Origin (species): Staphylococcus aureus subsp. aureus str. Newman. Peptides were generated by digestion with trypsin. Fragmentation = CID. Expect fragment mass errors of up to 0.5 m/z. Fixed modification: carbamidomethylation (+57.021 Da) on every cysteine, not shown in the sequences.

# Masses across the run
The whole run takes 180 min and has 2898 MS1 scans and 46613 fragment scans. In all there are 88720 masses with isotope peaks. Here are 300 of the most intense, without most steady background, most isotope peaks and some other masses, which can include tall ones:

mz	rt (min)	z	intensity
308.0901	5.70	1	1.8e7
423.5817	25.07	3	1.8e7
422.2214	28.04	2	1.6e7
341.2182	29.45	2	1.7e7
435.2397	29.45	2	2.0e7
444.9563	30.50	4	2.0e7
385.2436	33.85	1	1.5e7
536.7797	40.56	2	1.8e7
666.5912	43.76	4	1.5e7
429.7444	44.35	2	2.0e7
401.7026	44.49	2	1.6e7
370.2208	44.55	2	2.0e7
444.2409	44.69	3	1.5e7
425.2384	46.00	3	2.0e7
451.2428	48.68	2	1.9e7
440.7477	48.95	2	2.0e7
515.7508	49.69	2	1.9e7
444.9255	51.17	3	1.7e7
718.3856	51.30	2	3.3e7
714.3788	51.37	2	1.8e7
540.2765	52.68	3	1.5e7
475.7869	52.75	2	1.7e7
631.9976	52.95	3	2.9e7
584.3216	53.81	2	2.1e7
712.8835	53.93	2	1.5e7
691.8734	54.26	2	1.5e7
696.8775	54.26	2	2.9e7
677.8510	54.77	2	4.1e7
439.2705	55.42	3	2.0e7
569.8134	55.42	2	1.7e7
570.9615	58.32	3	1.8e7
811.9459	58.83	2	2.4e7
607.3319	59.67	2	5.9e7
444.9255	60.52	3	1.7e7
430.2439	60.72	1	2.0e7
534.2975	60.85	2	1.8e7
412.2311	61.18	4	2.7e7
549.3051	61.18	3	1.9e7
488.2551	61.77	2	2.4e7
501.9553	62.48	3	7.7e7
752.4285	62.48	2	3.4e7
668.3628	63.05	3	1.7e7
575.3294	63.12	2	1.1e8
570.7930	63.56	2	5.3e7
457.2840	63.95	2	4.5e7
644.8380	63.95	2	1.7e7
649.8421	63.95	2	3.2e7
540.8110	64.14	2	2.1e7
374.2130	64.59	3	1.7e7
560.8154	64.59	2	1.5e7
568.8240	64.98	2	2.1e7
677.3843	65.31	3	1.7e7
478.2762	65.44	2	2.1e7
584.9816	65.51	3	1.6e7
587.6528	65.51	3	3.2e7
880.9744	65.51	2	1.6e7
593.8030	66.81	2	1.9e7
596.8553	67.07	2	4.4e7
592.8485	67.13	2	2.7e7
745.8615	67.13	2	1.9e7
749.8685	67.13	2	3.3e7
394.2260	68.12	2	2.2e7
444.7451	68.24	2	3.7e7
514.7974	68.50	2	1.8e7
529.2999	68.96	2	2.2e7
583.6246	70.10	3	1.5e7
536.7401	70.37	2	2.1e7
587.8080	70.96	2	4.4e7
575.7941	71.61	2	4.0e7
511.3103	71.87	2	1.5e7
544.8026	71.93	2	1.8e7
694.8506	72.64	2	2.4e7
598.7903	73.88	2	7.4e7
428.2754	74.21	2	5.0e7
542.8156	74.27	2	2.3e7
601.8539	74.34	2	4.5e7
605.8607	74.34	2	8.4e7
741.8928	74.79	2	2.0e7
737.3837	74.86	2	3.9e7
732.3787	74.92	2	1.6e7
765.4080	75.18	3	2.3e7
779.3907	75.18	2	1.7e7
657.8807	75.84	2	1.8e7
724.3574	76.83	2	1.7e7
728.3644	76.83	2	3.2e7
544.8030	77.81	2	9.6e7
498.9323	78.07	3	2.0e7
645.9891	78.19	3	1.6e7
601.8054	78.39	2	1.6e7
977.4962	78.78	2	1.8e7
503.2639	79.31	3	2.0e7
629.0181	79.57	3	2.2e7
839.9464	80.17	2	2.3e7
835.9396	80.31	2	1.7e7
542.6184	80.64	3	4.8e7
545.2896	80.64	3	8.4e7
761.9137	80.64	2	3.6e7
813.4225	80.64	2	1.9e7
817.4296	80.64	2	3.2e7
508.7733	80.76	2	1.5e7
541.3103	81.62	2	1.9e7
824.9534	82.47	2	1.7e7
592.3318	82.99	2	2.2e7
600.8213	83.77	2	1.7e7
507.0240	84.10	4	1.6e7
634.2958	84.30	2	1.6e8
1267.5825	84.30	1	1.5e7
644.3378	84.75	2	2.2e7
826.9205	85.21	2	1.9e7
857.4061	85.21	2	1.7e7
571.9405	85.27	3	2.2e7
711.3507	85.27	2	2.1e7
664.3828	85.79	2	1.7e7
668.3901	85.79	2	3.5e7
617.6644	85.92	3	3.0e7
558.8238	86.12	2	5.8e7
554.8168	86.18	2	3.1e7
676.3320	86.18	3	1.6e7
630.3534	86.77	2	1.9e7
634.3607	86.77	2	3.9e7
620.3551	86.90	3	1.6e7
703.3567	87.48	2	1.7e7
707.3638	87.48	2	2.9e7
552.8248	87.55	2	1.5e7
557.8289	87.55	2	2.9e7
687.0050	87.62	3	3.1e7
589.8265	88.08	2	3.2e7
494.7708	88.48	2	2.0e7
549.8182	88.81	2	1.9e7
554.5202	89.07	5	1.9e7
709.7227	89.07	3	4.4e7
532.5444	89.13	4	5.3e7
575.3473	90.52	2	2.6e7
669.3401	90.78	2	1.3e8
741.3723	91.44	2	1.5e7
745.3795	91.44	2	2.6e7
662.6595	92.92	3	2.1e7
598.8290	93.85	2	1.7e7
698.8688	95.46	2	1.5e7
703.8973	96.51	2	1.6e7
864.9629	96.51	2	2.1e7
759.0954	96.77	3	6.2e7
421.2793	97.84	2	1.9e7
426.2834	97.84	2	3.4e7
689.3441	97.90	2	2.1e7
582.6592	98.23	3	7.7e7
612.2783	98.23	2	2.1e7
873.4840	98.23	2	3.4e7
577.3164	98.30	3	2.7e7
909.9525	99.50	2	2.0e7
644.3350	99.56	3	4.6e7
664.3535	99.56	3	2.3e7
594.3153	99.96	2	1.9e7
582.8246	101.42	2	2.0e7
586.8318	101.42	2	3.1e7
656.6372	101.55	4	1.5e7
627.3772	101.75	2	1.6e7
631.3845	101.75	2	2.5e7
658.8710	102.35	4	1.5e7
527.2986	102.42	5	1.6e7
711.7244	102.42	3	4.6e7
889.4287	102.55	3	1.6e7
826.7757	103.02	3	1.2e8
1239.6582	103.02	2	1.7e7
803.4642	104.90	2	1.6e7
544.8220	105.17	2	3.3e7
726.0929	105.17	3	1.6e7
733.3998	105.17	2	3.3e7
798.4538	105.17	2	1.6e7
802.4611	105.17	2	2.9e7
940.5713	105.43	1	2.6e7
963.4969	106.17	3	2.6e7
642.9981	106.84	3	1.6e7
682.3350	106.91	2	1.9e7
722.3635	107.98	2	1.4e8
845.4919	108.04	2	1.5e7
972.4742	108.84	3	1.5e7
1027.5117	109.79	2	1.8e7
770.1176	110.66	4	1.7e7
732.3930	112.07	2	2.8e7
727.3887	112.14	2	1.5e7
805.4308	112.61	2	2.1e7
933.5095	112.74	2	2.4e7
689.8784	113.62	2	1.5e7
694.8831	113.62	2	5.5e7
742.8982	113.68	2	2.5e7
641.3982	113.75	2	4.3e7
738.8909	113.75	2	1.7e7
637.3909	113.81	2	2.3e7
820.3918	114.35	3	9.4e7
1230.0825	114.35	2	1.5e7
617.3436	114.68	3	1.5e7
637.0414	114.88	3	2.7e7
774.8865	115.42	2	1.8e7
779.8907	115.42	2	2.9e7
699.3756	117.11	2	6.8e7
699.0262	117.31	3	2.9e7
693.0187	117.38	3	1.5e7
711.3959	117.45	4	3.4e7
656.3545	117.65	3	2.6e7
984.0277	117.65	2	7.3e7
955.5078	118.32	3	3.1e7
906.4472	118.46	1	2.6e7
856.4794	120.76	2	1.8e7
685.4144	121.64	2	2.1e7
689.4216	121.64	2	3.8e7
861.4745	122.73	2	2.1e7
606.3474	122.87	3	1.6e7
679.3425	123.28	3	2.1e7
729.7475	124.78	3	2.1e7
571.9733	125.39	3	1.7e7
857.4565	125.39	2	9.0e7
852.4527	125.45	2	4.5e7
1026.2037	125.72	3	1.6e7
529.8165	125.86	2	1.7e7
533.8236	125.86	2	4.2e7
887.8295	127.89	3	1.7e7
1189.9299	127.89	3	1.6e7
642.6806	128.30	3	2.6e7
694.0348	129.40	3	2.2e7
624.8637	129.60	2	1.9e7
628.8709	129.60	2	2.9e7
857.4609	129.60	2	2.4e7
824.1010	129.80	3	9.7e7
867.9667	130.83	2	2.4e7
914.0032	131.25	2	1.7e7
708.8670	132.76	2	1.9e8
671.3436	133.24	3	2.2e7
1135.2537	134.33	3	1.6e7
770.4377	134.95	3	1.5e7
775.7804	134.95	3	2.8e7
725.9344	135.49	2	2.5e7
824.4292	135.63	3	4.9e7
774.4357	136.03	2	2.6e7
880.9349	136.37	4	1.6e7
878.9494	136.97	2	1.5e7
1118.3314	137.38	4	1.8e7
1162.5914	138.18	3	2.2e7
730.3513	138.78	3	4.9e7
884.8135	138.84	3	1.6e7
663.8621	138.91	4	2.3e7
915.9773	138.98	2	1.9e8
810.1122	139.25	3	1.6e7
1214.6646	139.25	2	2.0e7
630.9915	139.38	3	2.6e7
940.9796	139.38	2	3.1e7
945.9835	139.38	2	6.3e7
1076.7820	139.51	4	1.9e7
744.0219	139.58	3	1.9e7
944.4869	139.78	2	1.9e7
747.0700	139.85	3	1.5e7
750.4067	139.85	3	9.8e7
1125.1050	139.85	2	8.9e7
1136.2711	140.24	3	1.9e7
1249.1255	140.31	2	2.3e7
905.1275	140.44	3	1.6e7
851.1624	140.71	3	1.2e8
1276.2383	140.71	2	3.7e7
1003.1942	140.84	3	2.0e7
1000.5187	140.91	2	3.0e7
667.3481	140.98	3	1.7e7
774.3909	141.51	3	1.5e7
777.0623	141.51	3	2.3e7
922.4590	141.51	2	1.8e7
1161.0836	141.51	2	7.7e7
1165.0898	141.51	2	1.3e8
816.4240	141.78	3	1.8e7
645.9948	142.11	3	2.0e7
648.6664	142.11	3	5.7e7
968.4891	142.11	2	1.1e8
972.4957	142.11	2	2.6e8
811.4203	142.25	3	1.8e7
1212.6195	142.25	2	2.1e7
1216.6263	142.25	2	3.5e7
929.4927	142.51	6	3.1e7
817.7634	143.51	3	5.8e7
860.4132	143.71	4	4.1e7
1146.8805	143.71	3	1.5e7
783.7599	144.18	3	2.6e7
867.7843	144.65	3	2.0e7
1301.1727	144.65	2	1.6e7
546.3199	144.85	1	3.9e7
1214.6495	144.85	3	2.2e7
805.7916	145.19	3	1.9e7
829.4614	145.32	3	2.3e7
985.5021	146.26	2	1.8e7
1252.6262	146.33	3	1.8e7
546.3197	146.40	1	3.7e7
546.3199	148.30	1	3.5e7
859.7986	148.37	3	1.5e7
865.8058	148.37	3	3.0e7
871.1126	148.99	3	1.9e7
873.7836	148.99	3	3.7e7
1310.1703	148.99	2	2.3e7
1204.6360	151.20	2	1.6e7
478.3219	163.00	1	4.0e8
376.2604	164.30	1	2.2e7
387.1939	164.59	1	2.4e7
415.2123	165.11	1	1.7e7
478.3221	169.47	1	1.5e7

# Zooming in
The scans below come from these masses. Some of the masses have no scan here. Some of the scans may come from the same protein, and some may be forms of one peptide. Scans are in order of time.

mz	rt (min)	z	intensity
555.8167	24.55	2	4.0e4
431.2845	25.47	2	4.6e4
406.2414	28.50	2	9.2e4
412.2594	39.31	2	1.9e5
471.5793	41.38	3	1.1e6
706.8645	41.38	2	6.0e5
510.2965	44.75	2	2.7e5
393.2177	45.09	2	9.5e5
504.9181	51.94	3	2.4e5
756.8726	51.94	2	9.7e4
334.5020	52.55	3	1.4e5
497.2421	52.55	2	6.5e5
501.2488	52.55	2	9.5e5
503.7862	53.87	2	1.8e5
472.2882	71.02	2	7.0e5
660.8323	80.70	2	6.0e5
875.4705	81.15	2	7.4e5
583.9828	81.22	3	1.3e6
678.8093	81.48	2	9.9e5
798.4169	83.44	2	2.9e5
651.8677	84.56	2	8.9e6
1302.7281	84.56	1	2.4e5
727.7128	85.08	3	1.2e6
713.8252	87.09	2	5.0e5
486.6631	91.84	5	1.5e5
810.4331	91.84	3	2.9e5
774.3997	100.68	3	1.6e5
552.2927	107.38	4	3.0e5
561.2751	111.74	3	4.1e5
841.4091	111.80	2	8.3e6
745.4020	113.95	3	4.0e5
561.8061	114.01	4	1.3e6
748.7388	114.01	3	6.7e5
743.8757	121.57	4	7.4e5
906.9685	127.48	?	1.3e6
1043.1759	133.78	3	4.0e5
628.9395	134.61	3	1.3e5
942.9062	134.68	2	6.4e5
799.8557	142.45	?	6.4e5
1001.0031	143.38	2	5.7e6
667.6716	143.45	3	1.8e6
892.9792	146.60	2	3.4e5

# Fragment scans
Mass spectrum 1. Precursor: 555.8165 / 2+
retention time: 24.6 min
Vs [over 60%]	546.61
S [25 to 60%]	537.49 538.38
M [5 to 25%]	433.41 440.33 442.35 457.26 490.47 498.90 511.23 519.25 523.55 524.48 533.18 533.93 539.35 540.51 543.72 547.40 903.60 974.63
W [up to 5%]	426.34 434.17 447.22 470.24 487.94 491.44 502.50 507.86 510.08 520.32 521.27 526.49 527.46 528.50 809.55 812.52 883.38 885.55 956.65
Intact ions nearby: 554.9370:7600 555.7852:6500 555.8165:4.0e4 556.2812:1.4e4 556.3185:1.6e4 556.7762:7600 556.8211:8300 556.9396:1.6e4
Match: K[+8.0142]ATYTVHFK[+8.0142], near certain, 98%
From: 65 kDa membrane protein (NWMN_1872, A6QIG2) (or a close relative)
Fragment annotation:
- p-H2O^2+, 546.61
- b7, 809.55
- y7-H2O, 885.55
- y7, 903.60
- y8, 974.63

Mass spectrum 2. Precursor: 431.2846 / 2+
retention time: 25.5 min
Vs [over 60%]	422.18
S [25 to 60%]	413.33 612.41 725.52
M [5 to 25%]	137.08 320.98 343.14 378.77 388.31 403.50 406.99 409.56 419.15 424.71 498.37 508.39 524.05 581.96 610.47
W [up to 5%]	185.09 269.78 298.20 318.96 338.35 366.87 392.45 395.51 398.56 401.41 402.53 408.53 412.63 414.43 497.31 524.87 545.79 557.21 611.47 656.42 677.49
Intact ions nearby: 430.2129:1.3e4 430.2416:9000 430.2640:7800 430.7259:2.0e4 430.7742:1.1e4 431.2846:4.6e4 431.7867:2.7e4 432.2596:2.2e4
Match: K[+8.0142]LNSIIR[+10.0083], near certain, 99%
From: UDP-N-acetylglucosamine--N-acetylmuramyl-(pentapeptide) pyrophosphoryl-undecaprenol N-acetylglucosamine transferase (murG, A6QGX0)
Fragment annotation:
- y1, 185.09
- y2, 298.20
- p-H2O^2+, 422.18
- y4, 498.37
- y5, 612.41
- b6, 677.49
- y6, 725.52

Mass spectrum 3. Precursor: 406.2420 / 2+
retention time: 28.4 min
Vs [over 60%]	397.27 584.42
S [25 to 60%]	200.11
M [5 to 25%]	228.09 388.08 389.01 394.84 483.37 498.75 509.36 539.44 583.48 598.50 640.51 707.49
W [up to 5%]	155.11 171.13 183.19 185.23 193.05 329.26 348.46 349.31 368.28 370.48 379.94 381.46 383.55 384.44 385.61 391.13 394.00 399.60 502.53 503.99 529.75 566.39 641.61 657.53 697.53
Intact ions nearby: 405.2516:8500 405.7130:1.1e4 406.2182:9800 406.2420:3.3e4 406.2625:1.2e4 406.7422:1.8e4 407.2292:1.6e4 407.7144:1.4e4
Match: NLTSQIK[+8.0142], very likely, 95%
From: 65 kDa membrane protein (NWMN_1872, A6QIG2) (or a close relative)
Fragment annotation:
- y1, 155.11
- a2, 200.11
- b2, 228.09
- b3, 329.26
- y6^2+, 349.31
- p-H2O^2+, 397.27
- y4, 483.37
- y5-H2O, 566.39
- y5, 584.42
- b6-NH3, 640.51
- b6-NH3 13C, 641.61
- b6, 657.53
- y6, 697.53

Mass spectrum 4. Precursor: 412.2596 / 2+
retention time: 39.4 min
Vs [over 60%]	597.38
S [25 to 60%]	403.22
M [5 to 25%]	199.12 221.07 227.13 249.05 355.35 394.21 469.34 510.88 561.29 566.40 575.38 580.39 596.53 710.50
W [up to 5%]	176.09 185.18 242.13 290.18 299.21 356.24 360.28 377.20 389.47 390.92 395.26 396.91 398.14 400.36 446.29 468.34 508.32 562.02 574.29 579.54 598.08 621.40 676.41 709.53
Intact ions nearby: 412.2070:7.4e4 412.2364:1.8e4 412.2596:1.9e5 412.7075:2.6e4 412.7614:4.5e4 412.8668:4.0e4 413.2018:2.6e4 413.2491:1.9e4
Match: ILQLNSK[+8.0142], near certain, 99%
From: 65 kDa membrane protein (NWMN_1872, A6QIG2) (or a close relative)
Fragment annotation:
- a2, 199.12
- b2, 227.13
- y2, 242.13
- y5^2+, 299.21
- b3, 355.35
- y3, 356.24
- p-H2O^2+, 403.22
- b4, 468.34
- y4, 469.34
- y5-NH3, 580.39
- y5, 597.38
- y6, 710.50

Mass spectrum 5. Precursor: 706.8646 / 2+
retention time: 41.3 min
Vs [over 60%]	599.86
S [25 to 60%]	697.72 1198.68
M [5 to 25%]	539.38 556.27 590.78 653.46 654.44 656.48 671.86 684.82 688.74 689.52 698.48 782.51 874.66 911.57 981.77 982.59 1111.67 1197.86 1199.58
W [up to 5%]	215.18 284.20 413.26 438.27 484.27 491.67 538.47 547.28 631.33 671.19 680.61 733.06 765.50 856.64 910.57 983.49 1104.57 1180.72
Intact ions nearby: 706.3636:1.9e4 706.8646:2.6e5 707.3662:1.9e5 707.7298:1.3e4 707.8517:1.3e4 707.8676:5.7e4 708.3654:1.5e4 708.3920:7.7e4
Match: TLSEAEQDTFK[+8.0142]K[+8.0142], near certain, 99%
From: ribonucleoside-diphosphate reductase (nrdF, A0A0H3K6R4)
Fragment annotation:
- b2, 215.18
- b3-H2O, 284.20
- b4-H2O, 413.26
- y3, 438.27
- b5-H2O, 484.27
- y4, 539.38
- y9^2+, 556.27
- y10^2+, 599.86
- b6, 631.33
- y5, 654.44
- y11^2+, 656.48
- p-H2O^2+, 697.72
- y6-NH3, 765.50
- y6, 782.51
- y7, 911.57
- y8, 982.59
- y8 13C, 983.49
- b10-H2O, 1104.57
- y9, 1111.67
- y10-H2O, 1180.72
- y10, 1198.68
- y10 13C, 1199.58

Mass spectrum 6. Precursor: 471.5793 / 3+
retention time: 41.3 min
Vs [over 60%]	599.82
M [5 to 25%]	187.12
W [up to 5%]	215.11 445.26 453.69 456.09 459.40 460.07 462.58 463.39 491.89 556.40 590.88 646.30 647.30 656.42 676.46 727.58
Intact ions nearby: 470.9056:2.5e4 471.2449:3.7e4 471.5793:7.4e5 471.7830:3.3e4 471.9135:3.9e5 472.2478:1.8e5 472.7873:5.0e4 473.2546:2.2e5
Same neutral mass as scan 5, in a different charge state and at about the same time. Shared peaks include that scan's b2, y10^2+ and y11^2+.
Match: TLSEAEQDTFK[+8.0142]K[+8.0142], very likely, 90%
From: ribonucleoside-diphosphate reductase (nrdF, A0A0H3K6R4)
Fragment annotation:
- a2, 187.12
- b2, 215.11
- y8^2+, 491.89
- y10-H2O^2+, 590.88
- y10^2+, 599.82
- y11^2+, 656.42

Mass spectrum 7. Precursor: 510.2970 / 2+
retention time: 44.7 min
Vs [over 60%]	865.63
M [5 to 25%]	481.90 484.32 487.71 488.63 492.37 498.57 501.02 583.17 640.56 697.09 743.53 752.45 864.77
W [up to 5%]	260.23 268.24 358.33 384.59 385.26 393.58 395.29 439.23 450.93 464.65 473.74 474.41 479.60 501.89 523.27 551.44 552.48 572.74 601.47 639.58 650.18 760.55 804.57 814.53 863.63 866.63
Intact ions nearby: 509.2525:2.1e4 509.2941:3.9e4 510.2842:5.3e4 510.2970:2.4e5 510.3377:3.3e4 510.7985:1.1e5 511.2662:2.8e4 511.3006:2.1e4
Match: no confident match

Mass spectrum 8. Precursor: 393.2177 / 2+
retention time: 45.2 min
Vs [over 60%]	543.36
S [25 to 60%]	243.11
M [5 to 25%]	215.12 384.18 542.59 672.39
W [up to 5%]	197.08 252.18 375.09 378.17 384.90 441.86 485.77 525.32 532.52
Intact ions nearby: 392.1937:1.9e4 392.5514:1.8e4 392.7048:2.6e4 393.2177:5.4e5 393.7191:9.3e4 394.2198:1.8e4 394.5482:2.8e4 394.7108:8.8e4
Match: LEFGSPK[+8.0142], near certain, 98%
From: Putative universal stress protein SAV1710 (SAV1710, Q99TF3)
Fragment annotation:
- a2, 215.12
- b2, 243.11
- y2, 252.18
- y4-H2O, 378.17
- p-H2O^2+, 384.18
- y5-H2O, 525.32
- y5, 543.36
- y6, 672.39

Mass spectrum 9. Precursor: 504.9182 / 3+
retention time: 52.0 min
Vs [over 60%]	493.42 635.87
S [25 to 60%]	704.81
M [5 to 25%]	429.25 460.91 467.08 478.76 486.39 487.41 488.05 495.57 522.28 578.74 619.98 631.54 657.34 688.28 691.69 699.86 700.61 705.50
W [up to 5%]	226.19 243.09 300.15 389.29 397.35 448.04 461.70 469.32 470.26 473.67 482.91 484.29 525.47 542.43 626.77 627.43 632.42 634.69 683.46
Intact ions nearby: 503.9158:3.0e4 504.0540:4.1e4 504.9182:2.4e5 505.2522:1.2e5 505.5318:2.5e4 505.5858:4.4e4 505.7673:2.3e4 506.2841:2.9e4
Match: NQNISYK[+8.0142]DLEDR[+10.0083], near certain, 99%
From: 65 kDa membrane protein (NWMN_1872, A6QIG2)
Fragment annotation:
- b2, 243.09
- y2, 300.15
- y6^2+, 397.35
- y3, 429.25
- b4, 470.26
- y7^2+, 478.76
- b8^2+, 486.39
- y8^2+, 522.28
- y4, 542.43
- y9^2+, 578.74
- y10^2+, 635.87
- y5, 657.34
- y11^2+, 699.86

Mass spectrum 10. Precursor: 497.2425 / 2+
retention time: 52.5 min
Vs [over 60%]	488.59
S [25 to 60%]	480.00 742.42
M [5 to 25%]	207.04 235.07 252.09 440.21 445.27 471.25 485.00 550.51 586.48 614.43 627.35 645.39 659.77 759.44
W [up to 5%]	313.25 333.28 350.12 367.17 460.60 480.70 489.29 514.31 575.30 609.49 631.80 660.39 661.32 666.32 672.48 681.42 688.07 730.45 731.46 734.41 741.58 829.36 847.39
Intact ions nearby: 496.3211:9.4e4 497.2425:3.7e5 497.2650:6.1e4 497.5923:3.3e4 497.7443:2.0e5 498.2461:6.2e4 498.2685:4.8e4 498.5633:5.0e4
Match: NHDFFSVK, near certain, 99%
From: ribonucleoside-diphosphate reductase (nrdF, A0A0H3K6R4)
Fragment annotation:
- b2-NH3, 235.07
- b2, 252.09
- y3, 333.28
- b3-NH3, 350.12
- b3, 367.17
- y7^2+, 440.21
- p-H2O^2+, 488.59
- b4, 514.31
- y5-H2O, 609.49
- y5, 627.35
- b5, 661.32
- y6, 742.42
- b7-H2O, 829.36
- b7, 847.39

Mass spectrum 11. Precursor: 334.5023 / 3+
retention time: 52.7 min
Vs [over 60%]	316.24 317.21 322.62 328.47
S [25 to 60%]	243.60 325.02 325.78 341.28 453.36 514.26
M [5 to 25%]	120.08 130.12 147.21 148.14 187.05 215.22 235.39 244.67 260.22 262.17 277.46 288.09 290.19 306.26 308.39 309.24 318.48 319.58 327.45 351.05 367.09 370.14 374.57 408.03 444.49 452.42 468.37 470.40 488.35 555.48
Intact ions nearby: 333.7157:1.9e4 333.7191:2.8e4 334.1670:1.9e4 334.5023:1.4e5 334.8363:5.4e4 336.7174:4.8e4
Against scan 10, the neutral mass is about 8.01 Da heavier. Shared peaks include that scan's b3 and b4. Shifted by that mass, divided by the ion's charge: that scan's y3 to 341.28, y7^2+ to 444.49.
Match: NHDFFSVK[+8.0142], very likely, 95%
From: ribonucleoside-diphosphate reductase (nrdF, A0A0H3K6R4)
Fragment annotation:
- F immonium, 120.08
- y5^2+, 318.48
- p-H2O^3+, 328.47
- y3, 341.28
- b3, 367.09
- y7^2+, 444.49
- y4, 488.35
- b4, 514.26

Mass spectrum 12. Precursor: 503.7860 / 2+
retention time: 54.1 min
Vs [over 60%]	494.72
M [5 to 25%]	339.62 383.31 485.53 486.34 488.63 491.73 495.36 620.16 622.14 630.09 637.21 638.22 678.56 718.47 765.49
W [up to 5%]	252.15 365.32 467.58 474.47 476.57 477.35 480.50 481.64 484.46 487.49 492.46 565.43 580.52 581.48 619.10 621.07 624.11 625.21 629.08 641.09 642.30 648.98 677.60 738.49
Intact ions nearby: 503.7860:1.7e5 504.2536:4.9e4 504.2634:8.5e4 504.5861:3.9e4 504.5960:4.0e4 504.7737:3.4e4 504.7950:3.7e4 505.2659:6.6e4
Match: QLSPTDLPK[+8.0142], near certain, 99%
From: Zinc-containing alcohol dehydrogenase superfamily protein (NWMN_2272, A0A0H3KA68)
Fragment annotation:
- y3, 365.32
- y4, 480.50
- p-H2O^2+, 494.72
- y5, 581.48
- y6, 678.56
- b7-NH3, 738.49
- y7, 765.49

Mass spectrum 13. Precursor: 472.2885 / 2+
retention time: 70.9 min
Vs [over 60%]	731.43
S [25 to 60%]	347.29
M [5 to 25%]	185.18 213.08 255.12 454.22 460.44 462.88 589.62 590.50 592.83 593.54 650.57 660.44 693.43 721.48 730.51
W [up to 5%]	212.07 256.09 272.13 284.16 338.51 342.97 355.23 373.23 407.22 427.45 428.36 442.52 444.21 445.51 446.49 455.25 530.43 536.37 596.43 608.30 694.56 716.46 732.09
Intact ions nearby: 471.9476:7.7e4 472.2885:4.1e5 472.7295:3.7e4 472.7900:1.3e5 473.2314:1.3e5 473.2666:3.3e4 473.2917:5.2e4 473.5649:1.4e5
Match: VIAASLFSK[+8.0142], very likely, 95%
From: Aminoacyltransferase FemB (femB, P0A0A8)
Fragment annotation:
- a2, 185.18
- b2, 213.08
- b3, 284.16
- b4, 355.23
- y6, 660.44
- y7, 731.43

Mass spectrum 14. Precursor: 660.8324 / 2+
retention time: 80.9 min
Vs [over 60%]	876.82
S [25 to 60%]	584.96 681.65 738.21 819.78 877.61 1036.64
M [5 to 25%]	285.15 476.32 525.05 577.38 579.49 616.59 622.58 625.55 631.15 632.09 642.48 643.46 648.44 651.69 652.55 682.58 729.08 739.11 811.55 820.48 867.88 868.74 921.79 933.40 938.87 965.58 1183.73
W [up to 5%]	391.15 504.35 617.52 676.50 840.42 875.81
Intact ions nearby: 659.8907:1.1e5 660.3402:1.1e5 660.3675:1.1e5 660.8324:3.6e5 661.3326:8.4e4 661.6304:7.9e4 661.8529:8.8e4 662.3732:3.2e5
Match: HFAEELLNGYK, very likely, 90%
From: Putative universal stress protein SAV1710 (SAV1710, Q99TF3)
Fragment annotation:
- b2, 285.15
- y5-NH3, 577.38
- p-H2O^2+, 651.69
- b7, 840.42
- y8, 965.58
- y9, 1036.64
- y10, 1183.73

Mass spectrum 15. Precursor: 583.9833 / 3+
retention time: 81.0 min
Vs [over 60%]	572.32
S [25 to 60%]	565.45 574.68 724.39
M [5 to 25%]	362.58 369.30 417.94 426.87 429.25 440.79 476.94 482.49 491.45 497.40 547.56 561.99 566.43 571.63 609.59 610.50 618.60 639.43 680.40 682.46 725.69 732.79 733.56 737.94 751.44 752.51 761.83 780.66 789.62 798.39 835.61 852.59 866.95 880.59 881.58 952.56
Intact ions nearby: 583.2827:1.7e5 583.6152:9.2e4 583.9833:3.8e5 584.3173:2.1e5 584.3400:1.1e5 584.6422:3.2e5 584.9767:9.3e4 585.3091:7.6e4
Match: QFDK[+8.0142]EIEQNIQTLK[+8.0142], near certain, 99%
From: Aspartate transaminase (NWMN_1871, A0A0H3K9C1)
Fragment annotation:
- y3, 369.30
- y7-H2O^2+, 417.94
- y7^2+, 426.87
- b7-H2O^2+, 440.79
- y8-H2O^2+, 482.49
- y8^2+, 491.45
- y4, 497.40
- b9-H2O^2+, 561.99
- y5, 610.50
- b10-H2O^2+, 618.60
- b5-NH3, 639.43
- y11^2+, 680.40
- b11-H2O^2+, 682.46
- y6, 724.39
- y12^2+, 737.94
- b6-H2O, 751.44
- b6-NH3, 752.51
- b13-H2O^2+, 789.62
- b13^2+, 798.39
- y7, 852.59
- b7-H2O, 880.59

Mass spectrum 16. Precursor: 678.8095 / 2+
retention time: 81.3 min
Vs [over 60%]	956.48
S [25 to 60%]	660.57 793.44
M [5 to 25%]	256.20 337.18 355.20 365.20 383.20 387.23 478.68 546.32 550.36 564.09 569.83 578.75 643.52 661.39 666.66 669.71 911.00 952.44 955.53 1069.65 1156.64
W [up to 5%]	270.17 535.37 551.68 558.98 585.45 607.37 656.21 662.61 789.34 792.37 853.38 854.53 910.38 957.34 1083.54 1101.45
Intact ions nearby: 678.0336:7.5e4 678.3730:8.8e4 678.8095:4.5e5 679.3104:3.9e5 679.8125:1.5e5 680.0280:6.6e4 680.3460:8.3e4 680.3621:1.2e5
Match: EASIYDQYMAR[+10.0083], near certain, 99%
From: ribonucleoside-diphosphate reductase (nrdF, A0A0H3K6R4)
Fragment annotation:
- y2, 256.20
- b3-H2O, 270.17
- b4-H2O, 383.20
- y3, 387.23
- y7^2+, 478.68
- y8^2+, 535.37
- b5-H2O, 546.32
- y4, 550.36
- y9-H2O^2+, 569.83
- y9^2+, 578.75
- p-H2O^2+, 669.71
- b7-H2O, 789.34
- y6, 793.44
- b8-H2O, 952.44
- y7, 956.48
- y7 13C, 957.34
- y8, 1069.65
- b9-H2O, 1083.54
- b9, 1101.45
- y9, 1156.64

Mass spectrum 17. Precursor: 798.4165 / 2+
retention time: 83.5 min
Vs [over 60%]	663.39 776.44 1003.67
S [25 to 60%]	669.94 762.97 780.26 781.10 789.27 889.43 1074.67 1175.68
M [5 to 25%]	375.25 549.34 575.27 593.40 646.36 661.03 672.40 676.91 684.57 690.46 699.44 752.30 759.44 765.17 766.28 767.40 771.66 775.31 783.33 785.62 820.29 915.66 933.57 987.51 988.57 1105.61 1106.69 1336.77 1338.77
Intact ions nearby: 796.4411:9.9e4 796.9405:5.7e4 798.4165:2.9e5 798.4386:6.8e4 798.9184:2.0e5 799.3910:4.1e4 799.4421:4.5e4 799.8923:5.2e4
Match: SGIYTANLINSSDIK, near certain, 99%
From: 65 kDa membrane protein (NWMN_1872, A6QIG2) (or a close relative)
Fragment annotation:
- y3, 375.25
- y5, 549.34
- b6-H2O, 575.27
- b6, 593.40
- y6-NH3, 646.36
- y12-H2O^2+, 661.03
- y6, 663.39
- y12^2+, 669.94
- b7-NH3, 690.46
- y7-NH3, 759.44
- y7, 776.44
- p-H2O^2+, 789.27
- y8, 889.43
- b9, 933.57
- y9, 1003.67
- y10, 1074.67
- y11, 1175.68
- b13, 1336.77
- y12, 1338.77

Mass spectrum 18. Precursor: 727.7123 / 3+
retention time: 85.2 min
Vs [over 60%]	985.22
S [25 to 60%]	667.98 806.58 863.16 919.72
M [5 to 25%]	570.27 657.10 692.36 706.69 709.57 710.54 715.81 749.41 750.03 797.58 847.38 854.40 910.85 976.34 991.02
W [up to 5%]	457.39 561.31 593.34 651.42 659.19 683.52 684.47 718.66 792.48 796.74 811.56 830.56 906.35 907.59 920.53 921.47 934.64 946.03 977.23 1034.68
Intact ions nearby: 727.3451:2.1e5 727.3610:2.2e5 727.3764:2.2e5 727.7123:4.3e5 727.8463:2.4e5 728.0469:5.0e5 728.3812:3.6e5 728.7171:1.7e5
Match: VIMILNYPNNPTGYTPTHK[+8.0142], very likely, 90%
From: Aspartate transaminase (NWMN_1871, A0A0H3K9C1)
Fragment annotation:
- b4, 457.39
- b5, 570.27
- y17^3+, 657.10
- y12^2+, 667.98
- b6, 684.47
- y13^2+, 749.41
- y14^2+, 806.58
- y7, 811.56
- b7, 847.38
- y15^2+, 863.16
- y16^2+, 919.72
- y17^2+, 985.22

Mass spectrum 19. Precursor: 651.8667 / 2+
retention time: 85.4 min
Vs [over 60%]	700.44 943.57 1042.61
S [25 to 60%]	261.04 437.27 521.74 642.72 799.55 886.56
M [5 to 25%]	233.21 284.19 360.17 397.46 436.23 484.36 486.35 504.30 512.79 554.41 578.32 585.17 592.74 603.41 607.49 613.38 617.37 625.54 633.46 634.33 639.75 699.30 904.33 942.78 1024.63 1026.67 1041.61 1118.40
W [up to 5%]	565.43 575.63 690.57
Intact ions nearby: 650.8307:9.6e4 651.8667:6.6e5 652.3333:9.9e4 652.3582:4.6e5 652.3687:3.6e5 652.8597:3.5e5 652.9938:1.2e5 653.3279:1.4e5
Match: FIVGSVSESIVR[+10.0083], near certain, 99%
From: Putative universal stress protein SAV1710 (SAV1710, Q99TF3)
Fragment annotation:
- a2, 233.21
- y2, 284.19
- b3, 360.17
- y3, 397.46
- y4, 484.36
- b5-H2O, 486.35
- b5, 504.30
- y10-H2O^2+, 512.79
- y10^2+, 521.74
- y11^2+, 578.32
- b6, 603.41
- y5, 613.38
- p-H2O^2+, 642.72
- b7, 690.57
- y6, 700.44
- y7, 799.55
- y8, 886.56
- y9, 943.57
- y10-H2O, 1024.63
- y10, 1042.61

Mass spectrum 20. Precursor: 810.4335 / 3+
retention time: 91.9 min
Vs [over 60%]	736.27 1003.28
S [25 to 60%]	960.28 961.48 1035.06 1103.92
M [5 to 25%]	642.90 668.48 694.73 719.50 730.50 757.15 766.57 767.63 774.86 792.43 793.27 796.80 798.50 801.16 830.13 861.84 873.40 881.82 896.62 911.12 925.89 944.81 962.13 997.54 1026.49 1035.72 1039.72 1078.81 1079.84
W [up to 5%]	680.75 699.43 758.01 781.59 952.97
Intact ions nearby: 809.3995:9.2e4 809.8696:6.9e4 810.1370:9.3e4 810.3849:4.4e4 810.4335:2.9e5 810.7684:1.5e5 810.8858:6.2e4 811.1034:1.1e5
Match: SK[+8.0142]HFAEELLNGYK[+8.0142]EVATNAGVK[+8.0142], very likely, 90%
From: Putative universal stress protein SAV1710 (SAV1710, Q99TF3)
Fragment annotation:
- y7, 668.48
- b12^2+, 699.43
- y20^3+, 736.27
- y15^2+, 796.80
- y9, 896.62
- y19^2+, 1035.06
- y20^2+, 1103.92

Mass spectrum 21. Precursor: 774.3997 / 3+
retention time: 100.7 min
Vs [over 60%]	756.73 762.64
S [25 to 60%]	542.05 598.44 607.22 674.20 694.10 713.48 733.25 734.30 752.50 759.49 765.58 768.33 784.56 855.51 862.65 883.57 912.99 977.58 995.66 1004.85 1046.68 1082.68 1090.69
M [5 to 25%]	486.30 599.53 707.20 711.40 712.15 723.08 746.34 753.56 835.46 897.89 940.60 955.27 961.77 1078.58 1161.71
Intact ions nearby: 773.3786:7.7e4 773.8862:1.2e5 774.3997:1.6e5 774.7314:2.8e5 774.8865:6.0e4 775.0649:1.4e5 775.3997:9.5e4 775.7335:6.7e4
Match: LAHEINADLIMSGTSGLNAVER[+10.0083], very likely, 90%
From: Putative universal stress protein SAV1710 (SAV1710, Q99TF3)
Fragment annotation:
- y11-H2O^2+, 542.05
- y5, 598.44
- y5 13C, 599.53
- y6, 711.40
- y20^3+, 713.48
- b14^2+, 734.30
- y8, 855.51
- b17^2+, 862.65
- b19^2+, 955.27
- b9, 977.58
- b20^2+, 1004.85
- b10, 1090.69

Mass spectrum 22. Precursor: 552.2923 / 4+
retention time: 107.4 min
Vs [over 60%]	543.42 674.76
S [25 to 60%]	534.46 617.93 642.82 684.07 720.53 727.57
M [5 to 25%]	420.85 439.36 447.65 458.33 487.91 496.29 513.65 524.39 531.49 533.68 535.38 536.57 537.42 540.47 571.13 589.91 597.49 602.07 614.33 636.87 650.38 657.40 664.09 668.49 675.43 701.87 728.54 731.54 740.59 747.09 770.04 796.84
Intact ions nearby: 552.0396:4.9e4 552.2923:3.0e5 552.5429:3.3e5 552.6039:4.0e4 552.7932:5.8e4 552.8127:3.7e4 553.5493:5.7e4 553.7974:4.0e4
Match: HFAEELLNGYK[+8.0142]EVATNAGVK[+8.0142], very likely, 85%
From: Putative universal stress protein SAV1710 (SAV1710, Q99TF3)
Fragment annotation:
- b7^2+, 420.85
- y5, 496.29
- y6, 597.49
- b5, 614.33
- y7, 668.49
- y13^2+, 684.07
- b12^2+, 720.53
- b6, 727.57
- b6 13C, 728.54
- y14^2+, 740.59
- b13^2+, 770.04

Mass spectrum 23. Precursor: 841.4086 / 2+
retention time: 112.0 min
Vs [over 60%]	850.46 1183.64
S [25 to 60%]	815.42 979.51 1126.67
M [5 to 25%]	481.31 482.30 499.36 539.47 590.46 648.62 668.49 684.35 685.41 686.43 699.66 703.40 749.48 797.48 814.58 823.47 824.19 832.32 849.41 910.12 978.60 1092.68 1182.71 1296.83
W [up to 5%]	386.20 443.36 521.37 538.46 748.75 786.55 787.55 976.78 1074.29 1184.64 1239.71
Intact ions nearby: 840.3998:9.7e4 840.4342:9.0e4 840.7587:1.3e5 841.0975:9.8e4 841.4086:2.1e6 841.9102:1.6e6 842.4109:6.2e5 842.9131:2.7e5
Match: ALSNLGFEPYFEER[+10.0083], near certain, 99%
From: ribonucleoside-diphosphate reductase (nrdF, A0A0H3K6R4)
Fragment annotation:
- b4, 386.20
- y3, 443.36
- b5-H2O, 481.31
- b5-NH3, 482.30
- b5, 499.36
- b6-H2O, 538.46
- b6-NH3, 539.47
- y4, 590.46
- b7-NH3, 686.43
- b7, 703.40
- y12^2+, 749.48
- b8-H2O, 814.58
- b8-NH3, 815.42
- y6, 850.46
- y7, 979.51
- b10, 1092.68
- y8, 1126.67
- y9, 1183.64
- y9 13C, 1184.64
- b11, 1239.71
- y10, 1296.83

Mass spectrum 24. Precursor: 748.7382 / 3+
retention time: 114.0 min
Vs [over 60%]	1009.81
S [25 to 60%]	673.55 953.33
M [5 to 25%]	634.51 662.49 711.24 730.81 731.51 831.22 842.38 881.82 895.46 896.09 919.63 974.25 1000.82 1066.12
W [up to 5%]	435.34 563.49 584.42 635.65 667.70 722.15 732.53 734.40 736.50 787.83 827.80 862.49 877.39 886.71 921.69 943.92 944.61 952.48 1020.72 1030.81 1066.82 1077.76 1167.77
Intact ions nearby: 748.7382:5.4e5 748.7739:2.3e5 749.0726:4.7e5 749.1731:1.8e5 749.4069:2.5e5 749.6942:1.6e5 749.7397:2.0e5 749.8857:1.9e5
Match: ILLDESIHGVFTGLDAQHLR[+10.0083], near certain, 99%
From: ribonucleoside-diphosphate reductase (nrdF, A0A0H3K6R4)
Fragment annotation:
- y3, 435.34
- y4, 563.49
- y5, 634.51
- y12^2+, 662.49
- y18^3+, 673.55
- y19^3+, 711.24
- y13^2+, 730.81
- y15^2+, 831.22
- y16^2+, 895.46
- y8, 919.63
- b8, 921.69
- y17^2+, 953.33
- b18^2+, 974.25
- y18^2+, 1009.81
- y9, 1020.72
- b19^2+, 1030.81
- y19^2+, 1066.12
- b10, 1077.76
- y10, 1167.77

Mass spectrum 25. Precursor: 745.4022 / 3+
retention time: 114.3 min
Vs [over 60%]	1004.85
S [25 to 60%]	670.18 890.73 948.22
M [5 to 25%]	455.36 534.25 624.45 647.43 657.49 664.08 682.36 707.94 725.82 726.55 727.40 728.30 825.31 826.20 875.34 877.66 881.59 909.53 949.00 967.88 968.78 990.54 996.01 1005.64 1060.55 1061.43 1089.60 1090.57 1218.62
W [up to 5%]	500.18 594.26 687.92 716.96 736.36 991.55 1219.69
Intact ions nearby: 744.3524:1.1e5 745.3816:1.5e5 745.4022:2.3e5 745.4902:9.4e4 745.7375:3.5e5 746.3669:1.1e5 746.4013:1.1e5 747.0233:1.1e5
Compared with scan 24, this peptide measures about 10.01 Da lighter. Shifted by that mass, divided by the ion's charge: that scan's y5 to 624.45, y8 to 909.53, y12^2+ to 657.49, y13^2+ to 725.82, y15^2+ to 826.20.
Match: ILLDESIHGVFTGLDAQHLR, very likely, 90%
From: ribonucleoside-diphosphate reductase (nrdF, A0A0H3K6R4)
Fragment annotation:
- y5, 624.45
- y12^2+, 657.49
- y18^3+, 670.18
- y19^3+, 707.94
- y13^2+, 725.82
- y15^2+, 826.20
- y16^2+, 890.73
- y8, 909.53
- y17^2+, 948.22
- y18^2+, 1004.85
- y19^2+, 1061.43

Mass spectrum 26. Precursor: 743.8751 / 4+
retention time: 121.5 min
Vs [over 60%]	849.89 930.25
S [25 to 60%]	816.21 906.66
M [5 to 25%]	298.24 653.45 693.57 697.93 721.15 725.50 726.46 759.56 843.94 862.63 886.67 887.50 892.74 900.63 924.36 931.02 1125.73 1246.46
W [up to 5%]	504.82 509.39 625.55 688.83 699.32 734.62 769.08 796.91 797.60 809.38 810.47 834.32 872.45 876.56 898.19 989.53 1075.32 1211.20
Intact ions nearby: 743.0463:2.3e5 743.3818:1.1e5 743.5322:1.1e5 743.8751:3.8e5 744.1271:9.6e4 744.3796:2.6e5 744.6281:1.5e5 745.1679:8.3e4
Match: ALAGLTGLDTHQADDGMPLVMLHTTDLR[+10.0083], very likely, 90%
From: ribonucleoside-diphosphate reductase (nrdF, A0A0H3K6R4)
Fragment annotation:
- y2, 298.24
- b6-H2O, 509.39
- b13^2+, 625.55
- y11^2+, 653.45
- y19^3+, 721.15
- b16^2+, 769.08
- y22^3+, 816.21
- b17^2+, 834.32
- y23-H2O^3+, 843.94
- y23^3+, 849.89
- y15^2+, 862.63
- y24^3+, 887.50
- y16^2+, 898.19
- y25^3+, 906.66
- y26-H2O^3+ or b27-H2O^3+, 924.36
- y26^3+ or b27^3+, 930.25

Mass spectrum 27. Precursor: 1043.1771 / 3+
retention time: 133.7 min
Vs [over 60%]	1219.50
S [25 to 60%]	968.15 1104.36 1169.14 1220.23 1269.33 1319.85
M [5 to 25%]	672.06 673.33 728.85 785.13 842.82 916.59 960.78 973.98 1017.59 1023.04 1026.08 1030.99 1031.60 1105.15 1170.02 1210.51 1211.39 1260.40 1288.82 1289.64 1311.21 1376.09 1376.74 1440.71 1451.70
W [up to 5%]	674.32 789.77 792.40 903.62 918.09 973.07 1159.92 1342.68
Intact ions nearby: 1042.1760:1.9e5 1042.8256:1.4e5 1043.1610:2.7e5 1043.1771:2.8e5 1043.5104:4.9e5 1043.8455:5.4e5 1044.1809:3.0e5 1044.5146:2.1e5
Match: FTELTVTEFDNFVQNPSLESHYFQVK[+8.0142], very likely, 90%
From: Aminoacyltransferase FemB (femB, P0A0A8)
Fragment annotation:
- y11^2+, 672.06
- b6-H2O, 673.33
- y12^2+, 728.85
- b7, 792.40
- y16^2+, 973.07
- y17^2+, 1030.99
- y18^2+, 1104.36
- y20^2+, 1219.50
- y11, 1342.68
- y23^2+, 1376.09

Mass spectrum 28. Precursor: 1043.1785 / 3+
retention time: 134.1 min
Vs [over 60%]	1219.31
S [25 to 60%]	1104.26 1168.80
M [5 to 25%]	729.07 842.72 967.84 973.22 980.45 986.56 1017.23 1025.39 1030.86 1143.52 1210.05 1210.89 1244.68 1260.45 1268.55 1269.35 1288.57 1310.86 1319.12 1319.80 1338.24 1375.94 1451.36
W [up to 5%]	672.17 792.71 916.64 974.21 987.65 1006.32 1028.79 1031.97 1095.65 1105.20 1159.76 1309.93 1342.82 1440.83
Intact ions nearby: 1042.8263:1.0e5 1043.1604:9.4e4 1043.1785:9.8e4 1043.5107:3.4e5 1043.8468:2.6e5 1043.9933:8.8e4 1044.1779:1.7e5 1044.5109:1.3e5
Same precursor as scan 27 and at about the same time. The peaks in common include scan 27's y11, y12^2+, y16^2+, y17^2+, y18^2+, y20^2+ and y23^2+.
Match: FTELTVTEFDNFVQNPSLESHYFQVK[+8.0142], very likely, 90%
From: Aminoacyltransferase FemB (femB, P0A0A8)
Fragment annotation:
- y12^2+, 729.07
- y14^2+, 842.72
- y16^2+, 973.22
- y17^2+, 1030.86
- y18^2+, 1104.26
- y19^2+, 1168.80
- y20^2+, 1219.31
- y21^2+, 1268.55
- y22^2+, 1319.12
- y11, 1342.82
- y23^2+, 1375.94

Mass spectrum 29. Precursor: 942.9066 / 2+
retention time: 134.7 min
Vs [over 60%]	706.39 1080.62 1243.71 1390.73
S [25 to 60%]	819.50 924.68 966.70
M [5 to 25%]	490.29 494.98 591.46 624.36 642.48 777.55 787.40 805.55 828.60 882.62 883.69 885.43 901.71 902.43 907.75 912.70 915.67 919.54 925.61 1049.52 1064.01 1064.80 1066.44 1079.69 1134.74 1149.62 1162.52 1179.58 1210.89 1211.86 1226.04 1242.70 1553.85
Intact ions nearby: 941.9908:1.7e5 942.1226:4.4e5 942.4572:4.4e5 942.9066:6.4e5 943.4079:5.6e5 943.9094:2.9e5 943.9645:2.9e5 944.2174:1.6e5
Match: TDDYFYNFIDTYGDK[+8.0142], near certain, 99%
From: Aminoacyltransferase FemB (femB, P0A0A8)
Fragment annotation:
- y4, 490.29
- y5, 591.46
- b5-H2O, 624.36
- b5, 642.48
- y6, 706.39
- y12^2+ or a6, 777.55
- b6-H2O, 787.40
- b6, 805.55
- y7, 819.50
- b7-NH3, 902.43
- b7, 919.54
- y8, 966.70
- b8-NH3, 1049.52
- b8, 1066.44
- y9, 1080.62
- b9-NH3, 1162.52
- b9, 1179.58
- y10, 1243.71
- y11, 1390.73
- y12, 1553.85

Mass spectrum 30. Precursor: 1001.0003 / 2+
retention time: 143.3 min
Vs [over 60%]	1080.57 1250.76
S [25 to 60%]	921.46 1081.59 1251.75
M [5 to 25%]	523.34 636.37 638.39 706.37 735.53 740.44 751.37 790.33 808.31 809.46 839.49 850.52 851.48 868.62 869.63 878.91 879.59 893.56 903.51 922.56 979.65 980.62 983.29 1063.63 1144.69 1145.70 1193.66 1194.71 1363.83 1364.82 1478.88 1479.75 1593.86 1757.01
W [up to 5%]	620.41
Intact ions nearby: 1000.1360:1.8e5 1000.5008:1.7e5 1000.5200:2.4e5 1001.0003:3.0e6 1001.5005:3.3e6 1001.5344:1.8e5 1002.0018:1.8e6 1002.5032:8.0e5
Match: MLYDDLGITEDVLNYVK, near certain, 99%
From: ribonucleoside-diphosphate reductase (nrdF, A0A0H3K6R4)
Fragment annotation:
- y4 or b4, 523.34
- b5-H2O, 620.41
- y5, 636.37
- b5, 638.39
- y6, 735.53
- b6, 751.37
- b7-H2O, 790.33
- b7, 808.31
- b7 13C, 809.46
- y7, 850.52
- y7 13C, 851.48
- y15^2+, 878.91
- a8, 893.56
- b8-H2O, 903.51
- b8, 921.46
- b8 13C, 922.56
- y8, 979.65
- y8 13C, 980.62
- y9-NH3, 1063.63
- y9, 1080.57
- y9 13C, 1081.59
- y10, 1193.66
- y10 13C, 1194.71
- y11, 1250.76
- y11 13C, 1251.75
- y12, 1363.83
- y13, 1478.88
- y13 13C, 1479.75
- y14, 1593.86
- y15, 1757.01

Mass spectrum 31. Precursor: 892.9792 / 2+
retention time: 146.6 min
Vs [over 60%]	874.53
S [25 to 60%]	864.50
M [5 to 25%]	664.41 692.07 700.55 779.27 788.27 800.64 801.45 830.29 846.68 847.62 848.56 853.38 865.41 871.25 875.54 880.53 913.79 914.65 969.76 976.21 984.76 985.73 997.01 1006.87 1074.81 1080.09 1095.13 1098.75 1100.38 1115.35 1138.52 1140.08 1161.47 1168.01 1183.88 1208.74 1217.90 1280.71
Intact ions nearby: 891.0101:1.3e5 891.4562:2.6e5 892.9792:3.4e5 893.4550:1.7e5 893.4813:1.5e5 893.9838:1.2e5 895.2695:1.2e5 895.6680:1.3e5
Match: EDLTDLLAITDTVISR[+10.0083], very likely, 90%
From: UDP-N-acetylglucosamine--N-acetylmuramyl-(pentapeptide) pyrophosphoryl-undecaprenol N-acetylglucosamine transferase (murG, A6QGX0)
Fragment annotation:
- y6, 700.55
- b7, 800.64
- y7, 801.45
- y8, 914.65
- b9, 984.76
- y9, 985.73
- y10, 1098.75

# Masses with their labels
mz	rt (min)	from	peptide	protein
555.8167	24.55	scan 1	K[+8.0142]ATYTVHFK[+8.0142]	NWMN_1872 (or a close relative)
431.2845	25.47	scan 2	K[+8.0142]LNSIIR[+10.0083]	murG
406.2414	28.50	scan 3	NLTSQIK[+8.0142]	NWMN_1872 (or a close relative)
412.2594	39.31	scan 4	ILQLNSK[+8.0142]	NWMN_1872 (or a close relative)
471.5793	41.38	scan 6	TLSEAEQDTFK[+8.0142]K[+8.0142]	nrdF
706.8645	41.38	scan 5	TLSEAEQDTFK[+8.0142]K[+8.0142]	nrdF
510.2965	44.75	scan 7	unknown	-
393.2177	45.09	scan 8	LEFGSPK[+8.0142]	SAV1710
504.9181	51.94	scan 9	NQNISYK[+8.0142]DLEDR[+10.0083]	NWMN_1872
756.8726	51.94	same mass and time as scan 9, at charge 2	NQNISYK[+8.0142]DLEDR[+10.0083]	NWMN_1872
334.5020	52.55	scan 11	NHDFFSVK[+8.0142]	nrdF
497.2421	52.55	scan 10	NHDFFSVK	nrdF
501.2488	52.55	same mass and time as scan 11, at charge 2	NHDFFSVK[+8.0142]	nrdF
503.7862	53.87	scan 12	QLSPTDLPK[+8.0142]	Zinc-containing alcohol dehydrogenase superfamily protein (A0A0H3KA68)
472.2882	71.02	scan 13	VIAASLFSK[+8.0142]	femB
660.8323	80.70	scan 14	HFAEELLNGYK	SAV1710
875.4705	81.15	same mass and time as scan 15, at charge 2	QFDK[+8.0142]EIEQNIQTLK[+8.0142]	Aspartate transaminase (A0A0H3K9C1)
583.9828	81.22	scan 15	QFDK[+8.0142]EIEQNIQTLK[+8.0142]	Aspartate transaminase (A0A0H3K9C1)
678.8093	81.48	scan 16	EASIYDQYMAR[+10.0083]	nrdF
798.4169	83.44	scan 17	SGIYTANLINSSDIK	NWMN_1872 (or a close relative)
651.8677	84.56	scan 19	FIVGSVSESIVR[+10.0083]	SAV1710
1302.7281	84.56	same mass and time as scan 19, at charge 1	FIVGSVSESIVR[+10.0083]	SAV1710
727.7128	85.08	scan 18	VIMILNYPNNPTGYTPTHK[+8.0142]	Aspartate transaminase (A0A0H3K9C1)
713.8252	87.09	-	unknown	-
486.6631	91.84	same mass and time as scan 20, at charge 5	SK[+8.0142]HFAEELLNGYK[+8.0142]EVATNAGVK[+8.0142]	SAV1710
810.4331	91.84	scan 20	SK[+8.0142]HFAEELLNGYK[+8.0142]EVATNAGVK[+8.0142]	SAV1710
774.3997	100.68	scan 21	LAHEINADLIMSGTSGLNAVER[+10.0083]	SAV1710
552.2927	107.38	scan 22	HFAEELLNGYK[+8.0142]EVATNAGVK[+8.0142]	SAV1710
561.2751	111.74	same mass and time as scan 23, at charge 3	ALSNLGFEPYFEER[+10.0083]	nrdF
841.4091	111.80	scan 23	ALSNLGFEPYFEER[+10.0083]	nrdF
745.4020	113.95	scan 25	ILLDESIHGVFTGLDAQHLR	nrdF
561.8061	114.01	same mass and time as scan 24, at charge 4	ILLDESIHGVFTGLDAQHLR[+10.0083]	nrdF
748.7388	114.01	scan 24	ILLDESIHGVFTGLDAQHLR[+10.0083]	nrdF
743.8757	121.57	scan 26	ALAGLTGLDTHQADDGMPLVMLHTTDLR[+10.0083]	nrdF
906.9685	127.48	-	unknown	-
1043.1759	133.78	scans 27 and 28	FTELTVTEFDNFVQNPSLESHYFQVK[+8.0142]	femB
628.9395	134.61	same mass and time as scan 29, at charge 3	TDDYFYNFIDTYGDK[+8.0142]	femB
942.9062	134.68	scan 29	TDDYFYNFIDTYGDK[+8.0142]	femB
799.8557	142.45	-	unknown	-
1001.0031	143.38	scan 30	MLYDDLGITEDVLNYVK	nrdF
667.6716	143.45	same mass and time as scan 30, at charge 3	MLYDDLGITEDVLNYVK	nrdF
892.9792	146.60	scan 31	EDLTDLLAITDTVISR[+10.0083]	murG

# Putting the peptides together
- Scans 1, 3, 4, 9 and 17: 5 peptides of 65 kDa membrane protein (NWMN_1872, A6QIG2). These scans cover residues 73-84, 235-249, 300-306, 339-345 and 430-438 of its 584 residues. 4 of the peptides could also come from a close relative.
- Scans 2 and 31: 2 peptides of UDP-N-acetylglucosamine--N-acetylmuramyl-(pentapeptide) pyrophosphoryl-undecaprenol N-acetylglucosamine transferase (murG, A6QGX0). These scans cover residues 201-207 and 245-260 of its 356 residues.
- Scans 5, 6, 10, 11, 16, 23, 24, 25, 26 and 30: 7 peptides of ribonucleoside-diphosphate reductase (nrdF, A0A0H3K6R4). These scans cover residues 41-80, 144-154, 191-210, 242-258, 264-277 and 293-300 of its 323 residues.
- Scans 8, 14, 19, 20, 21 and 22: 6 peptides of Putative universal stress protein SAV1710 (SAV1710, Q99TF3). These scans cover residues 60-81, 87-93 and 100-133 of its 166 residues.
- Scans 13, 27, 28 and 29: 3 peptides of Aminoacyltransferase FemB (femB, P0A0A8). These scans cover residues 3-28, 53-61 and 222-236 of its 419 residues.
- Scans 15 and 18: 2 peptides of Aspartate transaminase (NWMN_1871, A0A0H3K9C1). These scans cover residues 189-207 and 326-339 of its 428 residues.